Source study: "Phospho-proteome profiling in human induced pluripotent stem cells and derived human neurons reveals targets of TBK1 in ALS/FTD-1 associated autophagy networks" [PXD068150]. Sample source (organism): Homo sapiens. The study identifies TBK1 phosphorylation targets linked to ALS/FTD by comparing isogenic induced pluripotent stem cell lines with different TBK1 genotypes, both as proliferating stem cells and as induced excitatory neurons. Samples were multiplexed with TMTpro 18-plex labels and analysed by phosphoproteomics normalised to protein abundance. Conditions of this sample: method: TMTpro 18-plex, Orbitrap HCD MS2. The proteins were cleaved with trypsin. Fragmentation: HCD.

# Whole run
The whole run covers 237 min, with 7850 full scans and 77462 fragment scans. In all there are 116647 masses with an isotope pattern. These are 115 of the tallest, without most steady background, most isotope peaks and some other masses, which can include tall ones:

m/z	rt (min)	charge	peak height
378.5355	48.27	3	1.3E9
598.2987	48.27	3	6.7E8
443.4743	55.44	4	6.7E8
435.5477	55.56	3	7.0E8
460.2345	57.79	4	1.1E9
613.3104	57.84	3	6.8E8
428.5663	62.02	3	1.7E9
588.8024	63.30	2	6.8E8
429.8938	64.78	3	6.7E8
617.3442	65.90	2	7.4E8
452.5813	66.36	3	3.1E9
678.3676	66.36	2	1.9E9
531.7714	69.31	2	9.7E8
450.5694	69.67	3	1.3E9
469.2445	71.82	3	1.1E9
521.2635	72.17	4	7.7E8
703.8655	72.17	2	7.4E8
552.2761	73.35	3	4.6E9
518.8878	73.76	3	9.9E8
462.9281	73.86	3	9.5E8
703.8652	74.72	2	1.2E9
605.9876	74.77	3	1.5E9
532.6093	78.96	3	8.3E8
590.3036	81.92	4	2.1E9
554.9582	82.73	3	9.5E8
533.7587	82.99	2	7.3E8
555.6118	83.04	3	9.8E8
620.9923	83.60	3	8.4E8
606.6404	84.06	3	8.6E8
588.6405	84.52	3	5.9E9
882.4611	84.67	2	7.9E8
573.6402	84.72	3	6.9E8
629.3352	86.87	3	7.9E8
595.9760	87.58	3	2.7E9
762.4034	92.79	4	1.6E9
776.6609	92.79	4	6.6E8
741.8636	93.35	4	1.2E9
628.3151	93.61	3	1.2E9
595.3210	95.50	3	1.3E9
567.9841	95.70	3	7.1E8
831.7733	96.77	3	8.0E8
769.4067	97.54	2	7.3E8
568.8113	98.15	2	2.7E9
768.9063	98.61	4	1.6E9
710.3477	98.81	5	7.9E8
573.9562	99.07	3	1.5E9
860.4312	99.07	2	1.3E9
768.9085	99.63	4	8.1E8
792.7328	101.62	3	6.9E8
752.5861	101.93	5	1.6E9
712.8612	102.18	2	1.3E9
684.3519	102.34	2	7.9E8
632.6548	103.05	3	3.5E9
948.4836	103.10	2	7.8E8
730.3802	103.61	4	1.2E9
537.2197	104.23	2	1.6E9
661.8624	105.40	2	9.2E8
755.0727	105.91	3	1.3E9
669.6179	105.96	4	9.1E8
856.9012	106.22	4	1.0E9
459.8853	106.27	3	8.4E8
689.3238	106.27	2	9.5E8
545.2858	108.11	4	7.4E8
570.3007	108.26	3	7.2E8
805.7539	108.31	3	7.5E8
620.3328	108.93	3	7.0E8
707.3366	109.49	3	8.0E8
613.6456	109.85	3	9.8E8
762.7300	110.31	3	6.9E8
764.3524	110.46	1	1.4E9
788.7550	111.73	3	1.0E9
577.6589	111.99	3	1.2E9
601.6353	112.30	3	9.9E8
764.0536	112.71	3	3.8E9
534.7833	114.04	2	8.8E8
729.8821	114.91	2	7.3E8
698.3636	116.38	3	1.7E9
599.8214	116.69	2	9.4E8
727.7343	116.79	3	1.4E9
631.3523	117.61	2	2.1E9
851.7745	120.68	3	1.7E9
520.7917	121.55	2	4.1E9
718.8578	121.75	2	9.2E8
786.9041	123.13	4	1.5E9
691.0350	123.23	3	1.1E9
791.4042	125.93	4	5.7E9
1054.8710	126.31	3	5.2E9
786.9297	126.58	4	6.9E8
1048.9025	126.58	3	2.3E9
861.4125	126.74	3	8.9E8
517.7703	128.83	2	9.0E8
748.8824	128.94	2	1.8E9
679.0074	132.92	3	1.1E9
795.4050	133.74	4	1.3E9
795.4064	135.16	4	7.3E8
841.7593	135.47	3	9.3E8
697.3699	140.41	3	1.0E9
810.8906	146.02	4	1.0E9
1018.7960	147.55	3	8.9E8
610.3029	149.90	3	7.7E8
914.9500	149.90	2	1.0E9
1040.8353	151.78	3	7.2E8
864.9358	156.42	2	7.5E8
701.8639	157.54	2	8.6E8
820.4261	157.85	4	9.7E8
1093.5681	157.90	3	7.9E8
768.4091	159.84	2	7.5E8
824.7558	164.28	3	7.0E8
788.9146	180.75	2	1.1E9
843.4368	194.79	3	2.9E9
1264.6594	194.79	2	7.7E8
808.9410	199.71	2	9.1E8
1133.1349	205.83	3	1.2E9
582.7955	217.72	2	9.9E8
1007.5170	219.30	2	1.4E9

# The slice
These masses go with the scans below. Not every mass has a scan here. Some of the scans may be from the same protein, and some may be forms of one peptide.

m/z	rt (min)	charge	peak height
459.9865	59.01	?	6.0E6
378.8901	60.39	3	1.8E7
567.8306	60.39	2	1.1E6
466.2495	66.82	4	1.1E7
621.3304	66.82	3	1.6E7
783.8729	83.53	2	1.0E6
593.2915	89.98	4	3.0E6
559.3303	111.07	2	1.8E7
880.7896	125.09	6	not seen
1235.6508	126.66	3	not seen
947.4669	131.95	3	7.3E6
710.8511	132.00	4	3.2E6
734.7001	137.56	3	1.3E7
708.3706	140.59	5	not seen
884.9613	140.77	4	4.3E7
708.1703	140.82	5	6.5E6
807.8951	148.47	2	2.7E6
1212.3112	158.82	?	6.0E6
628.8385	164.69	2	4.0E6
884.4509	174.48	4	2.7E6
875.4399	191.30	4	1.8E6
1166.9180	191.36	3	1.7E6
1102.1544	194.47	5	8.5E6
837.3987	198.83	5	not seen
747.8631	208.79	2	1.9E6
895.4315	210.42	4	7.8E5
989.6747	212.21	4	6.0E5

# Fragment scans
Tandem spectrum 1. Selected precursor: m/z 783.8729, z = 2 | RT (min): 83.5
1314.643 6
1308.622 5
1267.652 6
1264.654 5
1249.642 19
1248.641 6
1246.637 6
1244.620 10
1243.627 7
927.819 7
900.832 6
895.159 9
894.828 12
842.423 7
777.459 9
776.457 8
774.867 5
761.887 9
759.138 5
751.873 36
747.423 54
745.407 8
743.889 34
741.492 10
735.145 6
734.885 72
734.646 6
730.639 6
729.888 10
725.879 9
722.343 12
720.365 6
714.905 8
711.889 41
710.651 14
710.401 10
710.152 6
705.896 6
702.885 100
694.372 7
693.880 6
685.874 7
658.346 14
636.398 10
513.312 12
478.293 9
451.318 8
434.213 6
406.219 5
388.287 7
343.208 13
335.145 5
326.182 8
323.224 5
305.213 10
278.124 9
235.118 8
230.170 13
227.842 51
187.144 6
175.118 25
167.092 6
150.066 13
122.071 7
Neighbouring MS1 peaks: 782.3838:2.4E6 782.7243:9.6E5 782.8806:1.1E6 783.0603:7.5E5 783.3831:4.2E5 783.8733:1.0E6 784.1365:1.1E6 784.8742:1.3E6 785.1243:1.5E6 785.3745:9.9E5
Hits:
- (+304.21)-SNM(+15.99)S(+79.97)PHGLPAR - uncertain
- (+304.21)-S(+79.97)NM(+15.99)SPHGLPAR - outside chance
Peak labels for the leading candidate: 175.118: y1, 305.213: intact tag, 326.182: y3-NH3, 343.208: y3, 478.293: a2, 513.312: y5, 722.343: b4-H3PO4, 734.885: precursor-H3PO4++, 747.423: y7, 751.873: precursor-CH4SO++, 774.867: precursor-H2O++

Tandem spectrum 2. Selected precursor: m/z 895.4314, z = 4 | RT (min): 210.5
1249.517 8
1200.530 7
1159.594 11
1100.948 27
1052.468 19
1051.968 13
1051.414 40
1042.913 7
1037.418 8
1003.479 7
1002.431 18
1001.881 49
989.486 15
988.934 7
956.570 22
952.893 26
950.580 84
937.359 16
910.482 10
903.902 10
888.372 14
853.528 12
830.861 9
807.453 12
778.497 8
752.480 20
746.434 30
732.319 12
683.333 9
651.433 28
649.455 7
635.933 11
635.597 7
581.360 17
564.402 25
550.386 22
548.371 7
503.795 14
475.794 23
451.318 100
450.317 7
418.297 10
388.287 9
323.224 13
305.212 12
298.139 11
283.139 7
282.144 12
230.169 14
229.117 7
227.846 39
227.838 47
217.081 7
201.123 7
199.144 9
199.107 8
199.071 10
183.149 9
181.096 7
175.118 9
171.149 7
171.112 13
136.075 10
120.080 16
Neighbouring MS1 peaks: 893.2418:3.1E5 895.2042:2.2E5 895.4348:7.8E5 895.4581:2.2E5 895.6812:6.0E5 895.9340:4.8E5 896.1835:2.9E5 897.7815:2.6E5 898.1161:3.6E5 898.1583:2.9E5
Hits:
- (+304.21)-TLFEDRDS(+79.97)DS(+79.97)QDEVVVESLPTTSIK(+304.21) - probable
Peak labels: 120.080: immonium F, 171.112: int(PT-CO), 171.149: int(VV-CO), 181.096: int(PT-H2O), 199.071: int(ES-H2O), 199.107: int(PT), 199.144: int(VV), 201.123: int(SL), 217.081: int(ES), 229.117: int(EV), 305.212: intact tag, 451.318: y1, 475.794: y6++, 564.402: y2, 651.433: y3, 683.333: b9-H3PO4++, 732.319: b9++, 752.480: y4, 830.861: b11-H3PO4++, 853.528: y5, 888.372: b12-H3PO4++, 910.482: b5, 937.359: b12++, 950.580: y6, 952.893: b13-H3PO4++, 1001.881: b13++, 1002.431: b14-H3PO4++, 1051.414: b14++, 1051.968: b15-H3PO4++, 1052.468: b15-H3PO4++ M+1, 1100.948: b15++, 1249.517: b18-H2O++

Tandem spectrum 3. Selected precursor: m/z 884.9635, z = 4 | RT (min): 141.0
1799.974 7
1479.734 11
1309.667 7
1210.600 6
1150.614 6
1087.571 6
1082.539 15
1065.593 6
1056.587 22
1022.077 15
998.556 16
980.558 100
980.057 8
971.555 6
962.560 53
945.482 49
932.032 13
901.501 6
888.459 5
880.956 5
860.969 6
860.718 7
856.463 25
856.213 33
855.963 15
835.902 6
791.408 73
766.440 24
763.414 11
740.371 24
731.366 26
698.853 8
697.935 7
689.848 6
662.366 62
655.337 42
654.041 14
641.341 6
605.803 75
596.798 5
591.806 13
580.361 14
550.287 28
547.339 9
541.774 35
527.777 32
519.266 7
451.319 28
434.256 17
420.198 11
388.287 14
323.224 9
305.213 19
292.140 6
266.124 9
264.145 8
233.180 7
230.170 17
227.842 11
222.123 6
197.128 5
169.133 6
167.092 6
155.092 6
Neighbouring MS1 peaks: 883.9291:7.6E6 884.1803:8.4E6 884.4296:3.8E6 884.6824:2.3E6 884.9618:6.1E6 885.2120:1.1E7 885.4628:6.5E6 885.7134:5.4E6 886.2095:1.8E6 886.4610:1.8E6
Hits:
- (+304.21)-ELDEPGHQVST(+79.97)PPNEQK(+304.21)PVWEK(+304.21) - probable
Peak labels: 169.133: int(PV-CO), 197.128: int(PV), 266.124: int(HQ), 292.140: int(PGH), 305.213: intact tag, 420.198: int(PGHQ), 434.256: b1, 451.319: y1, 519.266: int(PGHQV), 541.774: b7++, 547.339: b2, 580.361: y2, 596.798: b8-H2O++, 605.803: b8++, 654.041: y11+++, 655.337: b9++, 662.366: b3, 689.848: b10-H2O++, 697.935: y6++, 698.853: b10++, 740.371: b11-H3PO4++, 763.414: a4, 766.440: y3, 791.408: b4, 888.459: b5, 901.501: int(PNEQK(+304.21)), 932.032: y10++, 945.482: b6, 962.560: y5, 971.555: y11-H2O++, 980.558: y11++, 998.556: int(PPNEQK(+304.21)), 1022.077: y12-H3PO4++, 1065.593: y13-H3PO4++, 1082.539: b7, 1210.600: b8, 1309.667: b9, 1479.734: b11-H3PO4

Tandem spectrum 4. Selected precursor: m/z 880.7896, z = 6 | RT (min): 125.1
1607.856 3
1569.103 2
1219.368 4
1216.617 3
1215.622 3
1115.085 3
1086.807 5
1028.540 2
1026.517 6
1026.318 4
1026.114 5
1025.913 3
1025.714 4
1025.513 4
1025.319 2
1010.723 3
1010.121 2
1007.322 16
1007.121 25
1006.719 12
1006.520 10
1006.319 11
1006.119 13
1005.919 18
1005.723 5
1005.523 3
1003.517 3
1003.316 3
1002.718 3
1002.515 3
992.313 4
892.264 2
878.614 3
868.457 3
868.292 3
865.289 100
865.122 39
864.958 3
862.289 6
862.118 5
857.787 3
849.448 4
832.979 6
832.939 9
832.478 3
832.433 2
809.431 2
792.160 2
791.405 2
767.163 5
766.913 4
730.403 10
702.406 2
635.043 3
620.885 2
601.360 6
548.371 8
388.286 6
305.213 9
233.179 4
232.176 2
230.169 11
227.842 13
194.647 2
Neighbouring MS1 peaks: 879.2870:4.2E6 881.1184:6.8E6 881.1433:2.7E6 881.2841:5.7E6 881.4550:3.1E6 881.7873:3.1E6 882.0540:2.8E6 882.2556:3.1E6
Hits: unidentified

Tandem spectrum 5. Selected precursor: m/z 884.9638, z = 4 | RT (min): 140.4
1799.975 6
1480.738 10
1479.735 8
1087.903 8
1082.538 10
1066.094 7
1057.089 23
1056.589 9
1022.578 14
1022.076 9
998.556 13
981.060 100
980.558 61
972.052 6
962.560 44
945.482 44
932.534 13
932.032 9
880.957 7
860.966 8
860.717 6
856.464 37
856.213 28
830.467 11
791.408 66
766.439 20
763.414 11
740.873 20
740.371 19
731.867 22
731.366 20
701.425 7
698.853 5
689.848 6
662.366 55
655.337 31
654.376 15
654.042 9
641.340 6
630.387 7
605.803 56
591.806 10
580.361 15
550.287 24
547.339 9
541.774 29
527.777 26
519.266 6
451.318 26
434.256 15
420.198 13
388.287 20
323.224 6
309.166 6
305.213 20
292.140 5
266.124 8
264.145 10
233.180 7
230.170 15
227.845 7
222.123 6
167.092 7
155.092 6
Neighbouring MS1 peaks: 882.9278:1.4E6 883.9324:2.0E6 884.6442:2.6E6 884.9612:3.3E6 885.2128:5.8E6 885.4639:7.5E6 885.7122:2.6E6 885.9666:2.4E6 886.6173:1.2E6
Same precursor as scan 3. Recurring here: scan 3's b10++, y1, y2, y3, y5, y10++, y11++ and y11+++.
Hits:
- (+304.21)-ELDEPGHQVST(+79.97)PPNEQK(+304.21)PVWEK(+304.21) - probable
- (+304.21)-ELDEPGHQVS(+79.97)TPPNEQK(+304.21)PVWEK(+304.21) - outside chance
Peak labels for the leading candidate: 266.124: int(HQ), 292.140: int(PGH), 305.213: intact tag, 420.198: int(PGHQ), 434.256: b1, 451.318: y1, 519.266: int(PGHQV), 541.774: b7++, 547.339: b2, 580.361: y2, 605.803: b8++, 654.042: y11+++, 654.376: y11+++ M+1, 655.337: b9++, 662.366: b3, 689.848: b10-H2O++, 698.853: b10++, 740.371: b11-H3PO4++, 740.873: b11-H3PO4++ M+1, 763.414: a4, 766.439: y3, 791.408: b4, 932.032: y10++, 932.534: y10++ M+1, 945.482: b6, 962.560: y5, 972.052: y11-NH3++, 980.558: y11++, 981.060: y11++ M+1, 998.556: int(PPNEQK(+304.21)), 1022.076: y12-H3PO4++, 1022.578: y12-H3PO4++ M+1, 1082.538: b7, 1479.735: b11-H3PO4, 1480.738: b11-H3PO4 M+1

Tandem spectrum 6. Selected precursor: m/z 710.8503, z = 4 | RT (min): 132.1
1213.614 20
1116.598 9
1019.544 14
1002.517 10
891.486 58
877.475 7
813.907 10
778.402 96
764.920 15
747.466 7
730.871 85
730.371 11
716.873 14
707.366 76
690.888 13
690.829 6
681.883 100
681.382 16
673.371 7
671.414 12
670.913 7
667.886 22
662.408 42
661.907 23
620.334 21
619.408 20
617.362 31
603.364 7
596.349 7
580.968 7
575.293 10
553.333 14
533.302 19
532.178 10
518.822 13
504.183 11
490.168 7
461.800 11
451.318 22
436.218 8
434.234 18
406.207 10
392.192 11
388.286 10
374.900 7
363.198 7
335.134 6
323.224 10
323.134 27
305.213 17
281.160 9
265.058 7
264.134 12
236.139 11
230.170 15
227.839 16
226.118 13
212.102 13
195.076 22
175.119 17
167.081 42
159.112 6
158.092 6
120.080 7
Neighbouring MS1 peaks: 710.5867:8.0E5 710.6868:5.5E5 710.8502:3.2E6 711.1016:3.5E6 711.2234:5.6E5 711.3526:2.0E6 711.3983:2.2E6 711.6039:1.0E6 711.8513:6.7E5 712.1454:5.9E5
Hits:
- (+304.21)-K(+304.21)ANNS(+79.97)QEPS(+79.97)PQLASSVASTR - secure
Peak labels: 158.092: y1-NH3, 175.119: y1, 226.118: int(PQ), 265.058: int(PS(+79.97)), 305.213: intact tag, 363.198: y3, 434.234: y4, 461.800: b3++, 490.168: int(PS(+79.97)PQ), 518.822: b4++, 533.302: y5, 553.333: b5-H3PO4++, 617.362: b6-H3PO4++, 620.334: y6, 681.883: b7-H3PO4++, 690.829: y13++, 707.366: y7, 730.871: b7++, 778.402: y8, 813.907: b9-H3PO4++, 891.486: y9, 1002.517: y10-NH3, 1019.544: y10, 1116.598: y11

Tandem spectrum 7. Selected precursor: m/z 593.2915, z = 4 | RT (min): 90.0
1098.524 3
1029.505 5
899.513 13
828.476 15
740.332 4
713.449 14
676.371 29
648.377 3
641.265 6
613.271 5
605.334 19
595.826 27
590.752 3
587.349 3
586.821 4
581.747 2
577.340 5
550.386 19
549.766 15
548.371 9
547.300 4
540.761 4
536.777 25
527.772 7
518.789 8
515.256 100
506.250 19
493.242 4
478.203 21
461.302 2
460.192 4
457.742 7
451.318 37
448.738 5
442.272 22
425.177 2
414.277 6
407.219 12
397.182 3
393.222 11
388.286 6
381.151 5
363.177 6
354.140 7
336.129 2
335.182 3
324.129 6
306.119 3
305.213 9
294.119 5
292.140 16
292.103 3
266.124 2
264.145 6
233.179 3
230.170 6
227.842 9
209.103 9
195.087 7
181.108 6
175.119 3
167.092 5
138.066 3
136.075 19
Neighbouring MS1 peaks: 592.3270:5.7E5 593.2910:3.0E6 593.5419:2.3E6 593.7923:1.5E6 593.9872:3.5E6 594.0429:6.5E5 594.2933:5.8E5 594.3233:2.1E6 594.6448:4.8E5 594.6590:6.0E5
Hits:
- (+304.21)-HYAHTDC(+47.98)PGHADYVK(+304.21) - probable
Peak labels: 136.075: immonium Y, 167.092: int(GH-CO), 181.108: int(AH-CO), 195.087: int(GH), 209.103: int(AH), 266.124: int(GHA), 292.140: int(PGH), 305.213: intact tag, 324.129: int(HAD), 336.129: int(HTD-H2O), 354.140: int(HTD), 363.177: int(PGHA), 381.151: int(GHAD), 407.219: b4++, 414.277: a1, 425.177: int(AHTD), 442.272: b1, 448.738: b5-H2O++, 451.318: y1, 457.742: b5++, 478.203: int(PGHAD), 506.250: b6-H2O++, 515.256: b6++, 518.789: y6++, 547.300: y7++, 550.386: y2, 577.340: a2, 581.747: b7-H2O++, 586.821: y8-H2O++, 590.752: b7++, 595.826: y8++, 605.334: b2, 641.265: int(PGHADY), 648.377: a3, 676.371: b3, 713.449: y3, 828.476: y4, 899.513: y5, 1029.505: b6

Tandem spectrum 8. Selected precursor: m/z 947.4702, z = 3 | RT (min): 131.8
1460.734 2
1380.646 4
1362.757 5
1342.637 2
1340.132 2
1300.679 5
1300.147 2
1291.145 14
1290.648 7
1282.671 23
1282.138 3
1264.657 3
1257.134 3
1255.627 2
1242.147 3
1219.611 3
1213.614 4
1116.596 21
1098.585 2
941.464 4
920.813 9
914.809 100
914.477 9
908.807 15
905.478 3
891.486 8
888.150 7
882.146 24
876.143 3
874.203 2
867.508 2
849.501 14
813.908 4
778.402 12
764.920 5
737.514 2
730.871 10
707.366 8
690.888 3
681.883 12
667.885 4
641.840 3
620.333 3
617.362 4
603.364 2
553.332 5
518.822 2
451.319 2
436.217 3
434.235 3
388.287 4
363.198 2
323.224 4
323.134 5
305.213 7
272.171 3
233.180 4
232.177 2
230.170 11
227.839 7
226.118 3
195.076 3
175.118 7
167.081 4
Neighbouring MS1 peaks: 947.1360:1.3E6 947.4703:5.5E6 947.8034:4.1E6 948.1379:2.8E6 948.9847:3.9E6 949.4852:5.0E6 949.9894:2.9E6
Same neutral mass as scan 6, in a different charge state and at about the same time. The peaks in common include scan 6's y1, y3, y4, y6, y7, y8, y9 and y11.
Hits:
- (+304.21)-K(+304.21)ANNS(+79.97)QEPS(+79.97)PQLASSVASTR - secure
Peak labels: 175.118: y1, 226.118: int(PQ), 305.213: intact tag, 363.198: y3, 434.235: y4, 518.822: b4++, 553.332: b5-H3PO4++, 617.362: b6-H3PO4++, 620.333: y6, 641.840: y13-H3PO4++, 681.883: b7-H3PO4++, 707.366: y7, 730.871: b7++, 737.514: b1, 778.402: y8, 813.908: b9-H3PO4++, 891.486: y9, 914.809: precursor-H3PO4+++, 941.464: precursor-H2O+++, 1098.585: y11-H2O, 1116.596: y11, 1282.671: y13-H3PO4, 1362.757: b7-H3PO4, 1380.646: y13, 1460.734: b7

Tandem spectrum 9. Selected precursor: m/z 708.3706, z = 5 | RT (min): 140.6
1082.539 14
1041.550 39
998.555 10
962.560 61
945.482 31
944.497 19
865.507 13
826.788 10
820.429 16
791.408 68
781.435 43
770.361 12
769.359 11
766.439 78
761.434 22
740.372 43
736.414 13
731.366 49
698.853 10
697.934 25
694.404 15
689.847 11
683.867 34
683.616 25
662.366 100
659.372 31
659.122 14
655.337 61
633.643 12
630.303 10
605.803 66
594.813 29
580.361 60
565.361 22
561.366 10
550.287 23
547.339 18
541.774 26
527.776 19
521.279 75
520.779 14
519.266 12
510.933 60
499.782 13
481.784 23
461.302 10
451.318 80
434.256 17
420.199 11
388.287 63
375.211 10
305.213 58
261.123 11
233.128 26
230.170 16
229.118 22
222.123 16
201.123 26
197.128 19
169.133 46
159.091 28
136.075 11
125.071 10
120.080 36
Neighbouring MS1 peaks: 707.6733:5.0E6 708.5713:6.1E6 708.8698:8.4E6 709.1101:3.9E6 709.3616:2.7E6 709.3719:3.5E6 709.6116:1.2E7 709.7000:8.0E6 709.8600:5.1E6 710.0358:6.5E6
Hits:
- (+304.21)-ELDEPGHQVST(+79.97)PPNEQK(+304.21)PVWEK(+304.21) at M+1 - favoured
- (+304.21)-ELDEPGHQVS(+79.97)TPPNEQK(+304.21)PVWEK(+304.21) at M+1 - outside chance
Peak labels for the leading candidate: 159.091: immonium W, 169.133: int(PV-CO), 197.128: int(PV), 201.123: int(LD-CO), 229.118: int(LD), 305.213: intact tag, 375.211: y3-NH3++, 420.199: int(PGHQ), 434.256: b1, 451.318: y1, 481.784: y5++, 519.266: int(PGHQV), 541.774: b7++, 547.339: b2, 561.366: int(QK(+304.21)), 580.361: y2, 605.803: b8++, 655.337: b9++, 662.366: b3, 689.847: b10-H2O++, 697.934: y6++, 698.853: b10++, 740.372: b11-H3PO4++, 766.439: y3, 791.408: b4, 865.507: y4, 945.482: b6, 962.560: y5, 998.555: int(PPNEQK(+304.21)), 1082.539: b7

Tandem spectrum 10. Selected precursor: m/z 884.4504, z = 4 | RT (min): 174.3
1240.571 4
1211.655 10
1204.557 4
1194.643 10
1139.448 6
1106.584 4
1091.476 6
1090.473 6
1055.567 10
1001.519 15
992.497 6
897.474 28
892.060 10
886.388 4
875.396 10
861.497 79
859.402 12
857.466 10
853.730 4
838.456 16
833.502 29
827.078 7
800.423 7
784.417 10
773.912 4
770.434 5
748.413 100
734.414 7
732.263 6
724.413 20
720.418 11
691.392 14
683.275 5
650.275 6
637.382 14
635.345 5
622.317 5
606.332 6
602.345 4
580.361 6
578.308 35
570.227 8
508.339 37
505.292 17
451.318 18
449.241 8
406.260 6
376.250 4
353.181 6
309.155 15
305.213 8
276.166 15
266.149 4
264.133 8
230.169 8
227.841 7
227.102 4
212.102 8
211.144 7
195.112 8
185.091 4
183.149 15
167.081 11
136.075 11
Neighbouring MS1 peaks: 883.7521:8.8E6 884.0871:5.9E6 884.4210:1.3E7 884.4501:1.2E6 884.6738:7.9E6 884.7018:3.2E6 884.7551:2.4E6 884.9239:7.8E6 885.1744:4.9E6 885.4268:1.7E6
Hits:
- (+304.21)-AEPPASPTPPS(+79.97)PPPPPSPPASPSLPPAGAIDTR - uncertain
- (+304.21)-AEPPASPTPPSPPPPPS(+79.97)PPASPSLPPAGAIDTR - outside chance
- (+304.21)-AEPPASPTPPSPPPPPSPPAS(+79.97)PSLPPAGAIDTR - outside chance
Peak labels for the leading candidate: 276.166: y2, 305.213: intact tag, 376.250: b1, 449.241: y9++, 505.292: b2, 602.345: b3, 770.434: b5, 773.912: y16++, 800.423: y8, 857.466: b6, 897.474: y9, 1055.567: b8, 1194.643: y12

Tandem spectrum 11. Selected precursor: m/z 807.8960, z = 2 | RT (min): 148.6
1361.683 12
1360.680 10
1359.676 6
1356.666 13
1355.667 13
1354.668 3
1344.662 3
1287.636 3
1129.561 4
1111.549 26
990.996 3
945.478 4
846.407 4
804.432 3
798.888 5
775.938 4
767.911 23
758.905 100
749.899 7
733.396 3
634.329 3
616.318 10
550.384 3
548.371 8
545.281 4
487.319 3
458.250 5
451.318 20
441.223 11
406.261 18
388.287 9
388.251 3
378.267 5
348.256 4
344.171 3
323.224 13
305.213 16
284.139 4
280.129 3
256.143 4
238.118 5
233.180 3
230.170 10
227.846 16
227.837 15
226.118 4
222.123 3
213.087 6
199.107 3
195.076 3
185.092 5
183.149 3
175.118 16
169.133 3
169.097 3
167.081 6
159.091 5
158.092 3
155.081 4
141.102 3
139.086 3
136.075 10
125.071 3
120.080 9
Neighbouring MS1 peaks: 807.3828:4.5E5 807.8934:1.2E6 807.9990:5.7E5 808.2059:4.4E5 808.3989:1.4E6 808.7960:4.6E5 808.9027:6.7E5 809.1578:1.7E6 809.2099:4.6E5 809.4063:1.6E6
Hits:
- (+304.21)-TPS(+79.97)VTEASPWR - probable
- (+304.21)-T(+79.97)PSVTEASPWR - outside chance
Peak labels for the leading candidate: 158.092: y1-NH3, 159.091: immonium W, 167.081: int(SP-H2O), 175.118: y1, 185.092: int(SP), 256.143: int(PW-CO), 284.139: int(PW), 305.213: intact tag, 344.171: y2-NH3, 378.267: a1, 406.261: b1, 441.223: y3-NH3, 458.250: y3, 545.281: y4, 616.318: y5, 758.905: precursor-H3PO4++, 798.888: precursor-H2O++, 846.407: y7, 945.478: y8, 1111.549: y10-H3PO4

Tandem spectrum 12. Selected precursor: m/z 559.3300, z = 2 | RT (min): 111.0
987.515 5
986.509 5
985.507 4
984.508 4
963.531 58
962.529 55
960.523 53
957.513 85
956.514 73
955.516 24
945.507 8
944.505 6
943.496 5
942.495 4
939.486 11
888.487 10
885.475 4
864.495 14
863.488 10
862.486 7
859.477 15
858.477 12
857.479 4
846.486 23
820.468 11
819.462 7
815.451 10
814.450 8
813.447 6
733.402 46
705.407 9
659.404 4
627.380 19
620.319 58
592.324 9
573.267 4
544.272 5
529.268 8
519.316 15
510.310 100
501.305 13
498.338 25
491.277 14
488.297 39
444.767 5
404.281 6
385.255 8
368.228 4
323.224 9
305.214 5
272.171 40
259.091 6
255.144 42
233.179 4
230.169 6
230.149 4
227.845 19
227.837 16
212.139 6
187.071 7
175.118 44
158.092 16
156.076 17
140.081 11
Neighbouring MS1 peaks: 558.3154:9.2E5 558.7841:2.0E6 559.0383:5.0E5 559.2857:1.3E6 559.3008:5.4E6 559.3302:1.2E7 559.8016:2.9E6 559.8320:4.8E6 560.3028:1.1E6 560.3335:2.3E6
Hits:
- (+304.21)-GEEIIPR - uncertain
- (+304.21)-GEELLPR - uncertain
Peak labels for the leading candidate: 158.092: y1-NH3, 175.118: y1, 255.144: y2-NH3, 272.171: y2, 305.214: intact tag, 368.228: y3-NH3, 385.255: y3, 491.277: b2, 498.338: y4, 592.324: a3, 620.319: b3, 627.380: y5, 705.407: a4, 733.402: b4, 846.486: b5

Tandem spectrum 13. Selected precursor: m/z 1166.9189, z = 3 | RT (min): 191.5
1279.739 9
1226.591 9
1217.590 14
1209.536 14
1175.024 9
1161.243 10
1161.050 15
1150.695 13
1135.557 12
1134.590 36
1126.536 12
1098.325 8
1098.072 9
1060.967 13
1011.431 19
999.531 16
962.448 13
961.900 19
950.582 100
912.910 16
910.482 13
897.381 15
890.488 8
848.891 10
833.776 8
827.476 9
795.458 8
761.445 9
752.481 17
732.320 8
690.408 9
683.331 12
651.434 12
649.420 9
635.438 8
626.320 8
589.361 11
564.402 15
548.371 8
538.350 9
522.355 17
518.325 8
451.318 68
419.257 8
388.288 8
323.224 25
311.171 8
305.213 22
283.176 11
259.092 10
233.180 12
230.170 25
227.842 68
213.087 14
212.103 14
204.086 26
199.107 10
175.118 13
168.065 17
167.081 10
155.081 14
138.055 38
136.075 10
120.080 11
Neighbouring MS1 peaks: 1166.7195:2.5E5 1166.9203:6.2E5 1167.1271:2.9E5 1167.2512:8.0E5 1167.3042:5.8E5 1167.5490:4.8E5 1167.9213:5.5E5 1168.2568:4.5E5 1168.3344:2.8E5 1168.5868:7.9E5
Against scan 2, the neutral mass is about 79.96 Da lighter. Recurring here: scan 2's b5, b9++, y1, y2, y3, y4 and y6. Moved by the same mass, divided by the ion's charge: that scan's b12++ to 897.381, b13++ to 961.900, b14++ to 1011.431, b15++ to 1060.967.
Hits:
- (+304.21)-TLFEDRDS(+79.97)DSQDEVVVESLPTTSIK(+304.21) - secure
Peak labels: 120.080: immonium F, 305.213: intact tag, 451.318: y1, 564.402: y2, 651.434: y3, 683.331: b9-H3PO4++, 732.320: b9++, 752.481: y4, 795.458: b4, 897.381: b12++, 910.482: b5, 912.910: b13-H3PO4++, 950.582: y6, 961.900: b13++, 962.448: b14-H3PO4++, 1011.431: b14++, 1060.967: b15++, 1150.695: y8, 1161.243: precursor-NH3+++, 1175.024: b17++, 1209.536: b18-H2O++, 1279.739: y9

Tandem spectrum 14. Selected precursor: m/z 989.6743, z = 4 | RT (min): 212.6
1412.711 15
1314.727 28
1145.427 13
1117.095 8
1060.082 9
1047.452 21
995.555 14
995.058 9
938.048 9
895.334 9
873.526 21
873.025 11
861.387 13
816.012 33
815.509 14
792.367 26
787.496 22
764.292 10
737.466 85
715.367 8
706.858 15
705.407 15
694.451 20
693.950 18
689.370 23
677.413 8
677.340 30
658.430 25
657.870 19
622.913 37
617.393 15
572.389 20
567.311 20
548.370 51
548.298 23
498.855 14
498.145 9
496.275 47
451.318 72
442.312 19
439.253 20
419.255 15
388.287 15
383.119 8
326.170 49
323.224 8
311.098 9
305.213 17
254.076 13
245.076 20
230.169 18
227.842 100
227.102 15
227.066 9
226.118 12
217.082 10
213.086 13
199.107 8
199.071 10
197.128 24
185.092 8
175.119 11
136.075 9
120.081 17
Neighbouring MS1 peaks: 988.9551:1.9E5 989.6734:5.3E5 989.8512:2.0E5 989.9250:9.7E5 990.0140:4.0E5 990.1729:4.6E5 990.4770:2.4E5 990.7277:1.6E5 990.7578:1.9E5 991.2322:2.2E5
Hits:
- (+304.21)-NEEDS(+79.97)EGS(+79.97)S(+79.97)DEDEDEDGVSAATFLK(+304.21)K(+304.21) - secure
Peak labels: 120.081: immonium F, 305.213: intact tag, 419.255: b1, 442.312: y2++, 451.318: y1, 498.855: y3++, 548.298: b2, 572.389: y4++, 622.913: y5++, 658.430: y6++, 677.340: b3, 693.950: y7++, 694.451: y7++ M+1, 737.466: y8++, 792.367: b4, 815.509: y10++, 861.387: b5-H3PO4, 873.025: y11++, 873.526: y11++ M+1, 995.058: y13++, 995.555: y13++ M+1, 1047.452: b7-H3PO4, 1117.095: y15++, 1145.427: b7

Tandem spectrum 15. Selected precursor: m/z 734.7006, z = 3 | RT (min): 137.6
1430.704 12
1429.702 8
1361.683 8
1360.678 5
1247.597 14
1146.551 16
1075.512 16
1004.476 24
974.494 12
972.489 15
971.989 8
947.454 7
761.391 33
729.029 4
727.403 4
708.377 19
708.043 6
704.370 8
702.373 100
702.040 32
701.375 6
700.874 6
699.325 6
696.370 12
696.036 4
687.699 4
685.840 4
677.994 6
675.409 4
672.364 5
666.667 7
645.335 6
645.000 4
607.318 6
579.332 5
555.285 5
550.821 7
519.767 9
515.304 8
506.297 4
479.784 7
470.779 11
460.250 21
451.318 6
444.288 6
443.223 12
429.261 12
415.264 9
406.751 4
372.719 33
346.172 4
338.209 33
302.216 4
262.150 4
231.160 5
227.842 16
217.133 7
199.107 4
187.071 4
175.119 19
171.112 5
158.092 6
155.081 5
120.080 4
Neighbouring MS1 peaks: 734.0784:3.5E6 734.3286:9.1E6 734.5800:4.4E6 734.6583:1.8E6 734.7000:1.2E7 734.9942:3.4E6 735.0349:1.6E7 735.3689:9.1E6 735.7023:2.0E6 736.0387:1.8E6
Hits:
- (+304.21)-RVDS(+79.97)ITAAGGEGPFPTSR - secure
Peak labels: 120.080: immonium F, 155.081: int(GP), 158.092: y1-NH3, 171.112: int(PT-CO), 175.119: y1, 187.071: int(GE), 199.107: int(PT), 231.160: b1++, 262.150: y2, 338.209: b3++, 346.172: y3-NH3, 372.719: b4-H3PO4++, 429.261: b5-H3PO4++, 443.223: y4-NH3, 460.250: y4, 479.784: b6-H3PO4++, 515.304: b7-H3PO4++, 519.767: b6-H2O++, 550.821: b8-H3PO4++, 555.285: b7-H2O++, 579.332: b9-H3PO4++, 607.318: y5, 672.364: b11-H3PO4++, 675.409: b3, 700.874: b12-H3PO4++, 701.375: b12-H3PO4++ M+1, 702.040: precursor-H3PO4+++, 704.370: y6, 729.029: precursor-NH3+++, 761.391: y7, 947.454: y9, 1004.476: y10, 1075.512: y11, 1146.551: y12, 1247.597: y13, 1360.678: y14, 1361.683: y14 M+1, 1429.702: y15-H3PO4, 1430.704: y15-H3PO4 M+1

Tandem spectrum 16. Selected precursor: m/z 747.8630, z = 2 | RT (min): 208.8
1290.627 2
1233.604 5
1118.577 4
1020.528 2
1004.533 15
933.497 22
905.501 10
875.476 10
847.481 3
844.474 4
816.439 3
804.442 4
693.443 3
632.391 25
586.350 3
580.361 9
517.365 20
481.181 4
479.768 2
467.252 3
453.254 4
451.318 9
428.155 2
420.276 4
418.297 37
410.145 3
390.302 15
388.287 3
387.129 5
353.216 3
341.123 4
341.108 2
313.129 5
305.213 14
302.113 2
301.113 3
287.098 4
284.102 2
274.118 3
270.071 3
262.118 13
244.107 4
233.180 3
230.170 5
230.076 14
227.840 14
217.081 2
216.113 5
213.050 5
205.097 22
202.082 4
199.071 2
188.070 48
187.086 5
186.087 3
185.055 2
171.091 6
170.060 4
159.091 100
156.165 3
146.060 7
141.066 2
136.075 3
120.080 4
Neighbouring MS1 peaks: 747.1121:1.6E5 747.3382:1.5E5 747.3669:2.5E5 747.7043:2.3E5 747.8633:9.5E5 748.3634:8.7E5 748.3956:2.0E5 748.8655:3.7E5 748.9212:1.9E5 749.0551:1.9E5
Hits:
- (+304.21)-IVDDWANDGW - secure
Peak labels: 159.091: immonium W, 186.087: int(AN), 187.086: y1-H2O, 202.082: int(ND-CO), 205.097: y1, 230.076: int(ND), 244.107: y2-H2O, 262.118: y2, 274.118: int(DW-CO), 287.098: int(NDG), 301.113: int(AND), 302.113: int(DW), 305.213: intact tag, 390.302: a1, 418.297: b1, 517.365: b2, 632.391: b3, 905.501: a5, 933.497: b5, 1004.533: b6, 1118.577: b7, 1233.604: b8, 1290.627: b9

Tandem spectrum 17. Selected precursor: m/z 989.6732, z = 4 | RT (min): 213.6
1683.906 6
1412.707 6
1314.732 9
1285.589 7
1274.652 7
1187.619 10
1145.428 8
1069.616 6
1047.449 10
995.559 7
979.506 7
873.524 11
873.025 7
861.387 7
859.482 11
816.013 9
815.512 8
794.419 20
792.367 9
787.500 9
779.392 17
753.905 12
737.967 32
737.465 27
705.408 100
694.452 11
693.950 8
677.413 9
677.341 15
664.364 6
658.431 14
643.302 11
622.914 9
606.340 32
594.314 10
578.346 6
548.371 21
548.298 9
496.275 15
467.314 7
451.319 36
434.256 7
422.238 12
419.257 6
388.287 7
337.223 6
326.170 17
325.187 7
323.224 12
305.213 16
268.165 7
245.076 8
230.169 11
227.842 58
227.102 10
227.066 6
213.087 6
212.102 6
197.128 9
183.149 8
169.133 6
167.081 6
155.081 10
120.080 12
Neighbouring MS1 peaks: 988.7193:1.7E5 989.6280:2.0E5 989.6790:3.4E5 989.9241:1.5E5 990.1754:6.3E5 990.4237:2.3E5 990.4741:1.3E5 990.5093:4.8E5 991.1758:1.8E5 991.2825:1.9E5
The same precursor as scan 14. Recurring here: that scan's b7, y1, y5++, y6++, y7++, y8++, y10++ and y11++.
Hits:
- (+304.21)-NEEDS(+79.97)EGS(+79.97)S(+79.97)DEDEDEDGVSAATFLK(+304.21)K(+304.21) - secure
Peak labels: 120.080: immonium F, 305.213: intact tag, 419.257: b1, 451.319: y1, 548.298: b2, 622.914: y5++, 658.431: y6++, 677.341: b3, 693.950: y7++, 694.452: y7++ M+1, 737.465: y8++, 737.967: y8++ M+1, 792.367: b4, 815.512: y10++, 816.013: y10++ M+1, 861.387: b5-H3PO4, 873.025: y11++, 873.524: y11++ M+1, 1047.449: b7-H3PO4, 1145.428: b7

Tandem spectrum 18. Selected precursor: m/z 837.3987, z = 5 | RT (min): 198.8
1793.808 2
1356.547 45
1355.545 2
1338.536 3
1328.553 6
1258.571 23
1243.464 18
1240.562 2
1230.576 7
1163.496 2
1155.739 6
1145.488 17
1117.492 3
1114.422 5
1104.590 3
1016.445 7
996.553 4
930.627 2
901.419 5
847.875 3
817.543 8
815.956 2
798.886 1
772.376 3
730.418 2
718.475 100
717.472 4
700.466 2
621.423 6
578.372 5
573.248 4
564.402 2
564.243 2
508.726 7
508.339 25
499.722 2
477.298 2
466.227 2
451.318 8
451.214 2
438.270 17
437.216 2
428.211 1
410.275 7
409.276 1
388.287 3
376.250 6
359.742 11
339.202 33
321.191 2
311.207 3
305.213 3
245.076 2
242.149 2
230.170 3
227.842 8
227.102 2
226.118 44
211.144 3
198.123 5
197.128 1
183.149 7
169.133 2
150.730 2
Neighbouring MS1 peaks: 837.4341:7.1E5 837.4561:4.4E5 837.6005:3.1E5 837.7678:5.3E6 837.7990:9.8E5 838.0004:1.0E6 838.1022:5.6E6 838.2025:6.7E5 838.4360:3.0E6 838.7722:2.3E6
Hits: none found

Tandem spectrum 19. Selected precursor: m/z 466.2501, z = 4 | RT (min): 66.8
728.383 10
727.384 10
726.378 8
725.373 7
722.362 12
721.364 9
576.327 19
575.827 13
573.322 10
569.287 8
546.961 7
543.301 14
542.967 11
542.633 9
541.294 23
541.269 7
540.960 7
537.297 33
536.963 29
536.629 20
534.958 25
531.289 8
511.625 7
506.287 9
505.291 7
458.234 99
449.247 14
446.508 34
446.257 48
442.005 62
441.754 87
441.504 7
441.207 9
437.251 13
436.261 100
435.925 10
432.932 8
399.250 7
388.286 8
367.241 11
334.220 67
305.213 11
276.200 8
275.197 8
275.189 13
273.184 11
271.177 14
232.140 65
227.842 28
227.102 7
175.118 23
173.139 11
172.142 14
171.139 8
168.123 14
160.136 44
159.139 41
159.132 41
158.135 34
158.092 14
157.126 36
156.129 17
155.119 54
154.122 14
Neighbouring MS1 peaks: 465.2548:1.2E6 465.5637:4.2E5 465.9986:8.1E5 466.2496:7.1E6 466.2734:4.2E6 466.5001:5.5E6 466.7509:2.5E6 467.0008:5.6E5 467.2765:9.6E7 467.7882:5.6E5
Hits:
- (+304.21)-NSERK(+304.21)T(+79.97)PEGR - probable
- (+304.21)-NS(+79.97)ERK(+304.21)TPEGR - outside chance
Peak labels for the leading candidate: 158.092: y1-NH3, 175.118: y1, 232.140: y2, 305.213: intact tag, 441.207: y4-NH3, 441.754: precursor-H3PO4++++, 442.005: precursor-H3PO4++++ M+1, 458.234: y4, 506.287: b2, 541.269: y5-H3PO4, 722.362: y9++

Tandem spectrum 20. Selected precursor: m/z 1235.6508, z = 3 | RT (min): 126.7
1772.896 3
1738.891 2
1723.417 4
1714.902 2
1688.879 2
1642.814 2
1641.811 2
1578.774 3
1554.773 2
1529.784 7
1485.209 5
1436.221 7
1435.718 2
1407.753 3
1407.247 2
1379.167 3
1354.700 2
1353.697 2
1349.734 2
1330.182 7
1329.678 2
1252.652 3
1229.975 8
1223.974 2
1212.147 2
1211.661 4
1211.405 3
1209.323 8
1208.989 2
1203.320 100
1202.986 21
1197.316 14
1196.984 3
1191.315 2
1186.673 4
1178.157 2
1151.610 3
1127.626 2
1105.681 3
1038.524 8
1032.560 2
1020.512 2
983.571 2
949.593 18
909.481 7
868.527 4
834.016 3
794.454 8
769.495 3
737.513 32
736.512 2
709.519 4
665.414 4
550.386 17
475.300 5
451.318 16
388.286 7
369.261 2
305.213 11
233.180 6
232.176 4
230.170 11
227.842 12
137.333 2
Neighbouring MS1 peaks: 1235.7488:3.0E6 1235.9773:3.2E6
Hits:
- (+304.21)-K(+304.21)PDGVK(+304.21)ES(+79.97)TESSNTTIEDEDVK(+304.21) - probable
Peak labels: 305.213: intact tag, 369.261: b1++, 451.318: y1, 475.300: b3++, 550.386: y2, 665.414: y3, 709.519: a1, 737.513: b1, 769.495: b6++, 794.454: y4, 834.016: b7++, 868.527: b8-H3PO4++, 909.481: y5, 949.593: b3, 983.571: b10-H3PO4++, 1020.512: y6-H2O, 1032.560: b10++, 1038.524: y6, 1105.681: b5, 1127.626: b13-H3PO4++, 1151.610: y7, 1178.157: b14-H3PO4++, 1202.986: precursor-H3PO4+++, 1229.975: precursor-NH3+++, 1252.652: y8, 1329.678: y19-H3PO4++, 1349.734: b17-H3PO4++, 1353.697: y9, 1354.700: y9 M+1, 1407.247: b18-H3PO4++, 1407.753: b18-H3PO4++ M+1, 1435.718: y21-H3PO4++, 1554.773: y11, 1641.811: y12, 1642.814: y12 M+1

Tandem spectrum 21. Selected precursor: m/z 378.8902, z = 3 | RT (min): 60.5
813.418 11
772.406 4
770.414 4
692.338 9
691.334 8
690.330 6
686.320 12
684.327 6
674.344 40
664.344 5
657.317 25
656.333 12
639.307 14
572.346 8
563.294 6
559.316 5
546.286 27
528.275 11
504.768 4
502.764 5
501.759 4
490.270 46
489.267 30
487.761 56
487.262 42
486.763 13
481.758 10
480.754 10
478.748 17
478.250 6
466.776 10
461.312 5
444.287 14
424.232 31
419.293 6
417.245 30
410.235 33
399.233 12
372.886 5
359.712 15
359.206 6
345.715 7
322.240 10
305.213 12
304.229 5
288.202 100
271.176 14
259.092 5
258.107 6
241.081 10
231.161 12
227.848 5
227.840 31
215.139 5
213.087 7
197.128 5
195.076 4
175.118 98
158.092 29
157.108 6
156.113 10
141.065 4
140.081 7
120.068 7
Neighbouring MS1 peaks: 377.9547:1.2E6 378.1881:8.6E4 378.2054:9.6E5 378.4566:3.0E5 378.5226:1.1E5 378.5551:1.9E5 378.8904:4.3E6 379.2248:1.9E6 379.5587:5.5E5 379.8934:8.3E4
Hits:
- (+304.21)-REGAEIR - probable
Peak labels: 157.108: y1-H2O, 158.092: y1-NH3, 175.118: y1, 231.161: b1++, 258.107: int(EGA), 271.176: y2-NH3, 288.202: y2, 305.213: intact tag, 359.712: b4++, 372.886: precursor-H2O+++, 399.233: y3-H2O, 417.245: y3, 424.232: b5++, 461.312: b1, 528.275: y5-NH3, 572.346: b2-H2O, 656.333: y6-H2O, 657.317: y6-NH3, 674.344: y6

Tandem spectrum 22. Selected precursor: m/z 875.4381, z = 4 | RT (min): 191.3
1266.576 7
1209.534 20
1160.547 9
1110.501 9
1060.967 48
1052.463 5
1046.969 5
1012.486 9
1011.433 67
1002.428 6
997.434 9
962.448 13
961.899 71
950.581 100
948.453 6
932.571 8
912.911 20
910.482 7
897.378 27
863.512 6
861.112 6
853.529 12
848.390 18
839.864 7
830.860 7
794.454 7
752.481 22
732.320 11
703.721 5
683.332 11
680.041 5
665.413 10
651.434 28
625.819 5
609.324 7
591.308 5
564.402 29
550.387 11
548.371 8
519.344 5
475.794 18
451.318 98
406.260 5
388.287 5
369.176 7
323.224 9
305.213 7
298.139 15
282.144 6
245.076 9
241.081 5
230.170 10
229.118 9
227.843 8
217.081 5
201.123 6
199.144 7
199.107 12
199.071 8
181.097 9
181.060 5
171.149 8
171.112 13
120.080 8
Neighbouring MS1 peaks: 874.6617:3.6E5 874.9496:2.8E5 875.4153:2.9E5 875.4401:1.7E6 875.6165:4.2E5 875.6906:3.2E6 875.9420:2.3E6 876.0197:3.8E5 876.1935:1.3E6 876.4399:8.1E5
The same neutral mass as scan 13, at another charge and at about the same time. Recurring here: scan 13's b13++, b14++, b15++, y1, y2, y3, y4 and y6.
Hits:
- (+304.21)-TLFEDRDS(+79.97)DSQDEVVVESLPTTSIK(+304.21) - secure
Peak labels: 120.080: immonium F, 171.112: int(PT-CO), 171.149: int(VV-CO), 181.097: int(PT-H2O), 199.071: int(ES-H2O), 199.107: int(PT), 199.144: int(VV), 201.123: int(SL), 217.081: int(ES), 229.118: int(EV), 245.076: int(ED), 305.213: intact tag, 406.260: b1, 451.318: y1, 475.794: y6++, 519.344: b2, 564.402: y2, 591.308: b7++, 625.819: b8-H3PO4++, 651.434: y3, 683.332: b9-H3PO4++, 732.320: b9++, 752.481: y4, 830.860: b11-H2O++, 839.864: b11++, 848.390: b12-H3PO4++, 853.529: y5, 897.378: b12++, 910.482: b5, 912.911: b13-H3PO4++, 932.571: y6-H2O, 950.581: y6, 961.899: b13++, 962.448: b14-H3PO4++, 1002.428: b14-H2O++, 1011.433: b14++, 1052.463: b15-NH3++, 1060.967: b15++, 1110.501: b16++, 1209.534: b18-H2O++, 1266.576: b19-NH3++

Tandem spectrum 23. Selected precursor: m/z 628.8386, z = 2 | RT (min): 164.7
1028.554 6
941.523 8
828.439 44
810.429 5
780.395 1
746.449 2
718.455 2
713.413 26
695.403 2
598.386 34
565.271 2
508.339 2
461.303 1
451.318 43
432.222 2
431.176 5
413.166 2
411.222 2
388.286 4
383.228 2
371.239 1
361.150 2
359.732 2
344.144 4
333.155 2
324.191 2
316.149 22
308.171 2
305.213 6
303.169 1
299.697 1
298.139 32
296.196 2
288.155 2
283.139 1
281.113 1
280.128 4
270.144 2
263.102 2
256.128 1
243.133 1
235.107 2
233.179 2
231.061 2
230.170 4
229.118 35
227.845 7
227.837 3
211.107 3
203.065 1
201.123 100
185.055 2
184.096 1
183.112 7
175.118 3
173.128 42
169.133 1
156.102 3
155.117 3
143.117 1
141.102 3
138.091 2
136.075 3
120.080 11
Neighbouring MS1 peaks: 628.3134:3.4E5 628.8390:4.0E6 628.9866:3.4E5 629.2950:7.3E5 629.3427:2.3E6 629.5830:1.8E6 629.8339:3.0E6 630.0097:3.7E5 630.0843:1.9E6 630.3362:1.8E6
Hits:
- DLSLDDFK(+304.21) - secure
Peak labels: 120.080: immonium F, 201.123: a2, 203.065: int(DD-CO), 211.107: b2-H2O, 229.118: b2, 231.061: int(DD), 235.107: int(DF-CO), 263.102: int(DF), 288.155: a3, 298.139: b3-H2O, 305.213: intact tag, 316.149: b3, 344.144: int(LDD), 411.222: b4-H2O, 431.176: int(SLDD), 451.318: y1, 598.386: y2, 695.403: y3-H2O, 713.413: y3, 810.429: y4-H2O, 828.439: y4, 941.523: y5, 1028.554: y6

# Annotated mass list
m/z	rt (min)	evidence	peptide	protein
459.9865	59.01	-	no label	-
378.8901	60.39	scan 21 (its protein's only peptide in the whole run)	(+304.21)-REGAEIR	PLB1 (or a close relative) (rests on one peptide)
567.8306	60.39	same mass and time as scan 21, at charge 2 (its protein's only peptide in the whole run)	(+304.21)-REGAEIR	PLB1 (or a close relative) (rests on one peptide)
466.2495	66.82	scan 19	(+304.21)-NSERK(+304.21)T(+79.97)PEGR (site uncertain)	TOMM70
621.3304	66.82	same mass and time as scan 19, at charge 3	(+304.21)-NSERK(+304.21)T(+79.97)PEGR (site uncertain)	TOMM70
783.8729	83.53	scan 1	(+304.21)-SNM(+15.99)S(+79.97)PHGLPAR (site uncertain)	MTA1
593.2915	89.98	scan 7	(+304.21)-HYAHTDC(+47.98)PGHADYVK(+304.21)	TUFM
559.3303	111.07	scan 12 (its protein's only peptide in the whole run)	(+304.21)-GEEIIPR (I or L uncertain)	HIP1 (or a close relative) (rests on one peptide)
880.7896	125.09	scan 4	no label	-
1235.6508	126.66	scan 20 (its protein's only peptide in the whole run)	(+304.21)-K(+304.21)PDGVK(+304.21)ES(+79.97)TESSNTTIEDEDVK(+304.21)	CAMK2D (rests on one peptide)
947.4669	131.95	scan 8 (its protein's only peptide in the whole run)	(+304.21)-K(+304.21)ANNS(+79.97)QEPS(+79.97)PQLASSVASTR	PDLIM5 (rests on one peptide)
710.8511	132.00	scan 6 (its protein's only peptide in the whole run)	(+304.21)-K(+304.21)ANNS(+79.97)QEPS(+79.97)PQLASSVASTR	PDLIM5 (rests on one peptide)
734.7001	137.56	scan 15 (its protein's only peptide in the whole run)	(+304.21)-RVDS(+79.97)ITAAGGEGPFPTSR	MTCL1 (rests on one peptide)
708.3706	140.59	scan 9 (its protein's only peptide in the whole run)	(+304.21)-ELDEPGHQVST(+79.97)PPNEQK(+304.21)PVWEK(+304.21) at M+1 (site uncertain)	ZSCAN21 (rests on one peptide)
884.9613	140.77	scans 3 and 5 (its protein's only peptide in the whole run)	(+304.21)-ELDEPGHQVST(+79.97)PPNEQK(+304.21)PVWEK(+304.21)	ZSCAN21 (rests on one peptide)
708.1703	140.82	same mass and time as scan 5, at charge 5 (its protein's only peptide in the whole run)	(+304.21)-ELDEPGHQVST(+79.97)PPNEQK(+304.21)PVWEK(+304.21) (site uncertain)	ZSCAN21 (rests on one peptide)
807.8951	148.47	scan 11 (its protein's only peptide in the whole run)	(+304.21)-TPS(+79.97)VTEASPWR (site uncertain)	STON2 (rests on one peptide)
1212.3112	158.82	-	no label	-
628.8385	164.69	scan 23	DLSLDDFK(+304.21)	PRDX3
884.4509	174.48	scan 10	(+304.21)-AEPPASPTPPS(+79.97)PPPPPSPPASPSLPPAGAIDTR (site uncertain)	PPP1R37
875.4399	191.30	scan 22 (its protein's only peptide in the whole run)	(+304.21)-TLFEDRDS(+79.97)DSQDEVVVESLPTTSIK(+304.21)	ANKRD26 (rests on one peptide)
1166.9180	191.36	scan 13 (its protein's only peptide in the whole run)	(+304.21)-TLFEDRDS(+79.97)DSQDEVVVESLPTTSIK(+304.21)	ANKRD26 (rests on one peptide)
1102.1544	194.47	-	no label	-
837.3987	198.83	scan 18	no label	-
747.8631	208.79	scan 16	(+304.21)-IVDDWANDGW	CANX
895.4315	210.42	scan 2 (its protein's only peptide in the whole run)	(+304.21)-TLFEDRDS(+79.97)DS(+79.97)QDEVVVESLPTTSIK(+304.21)	ANKRD26 (rests on one peptide)
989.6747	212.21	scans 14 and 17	(+304.21)-NEEDS(+79.97)EGS(+79.97)S(+79.97)DEDEDEDGVSAATFLK(+304.21)K(+304.21)	EIF3CL (or a close relative)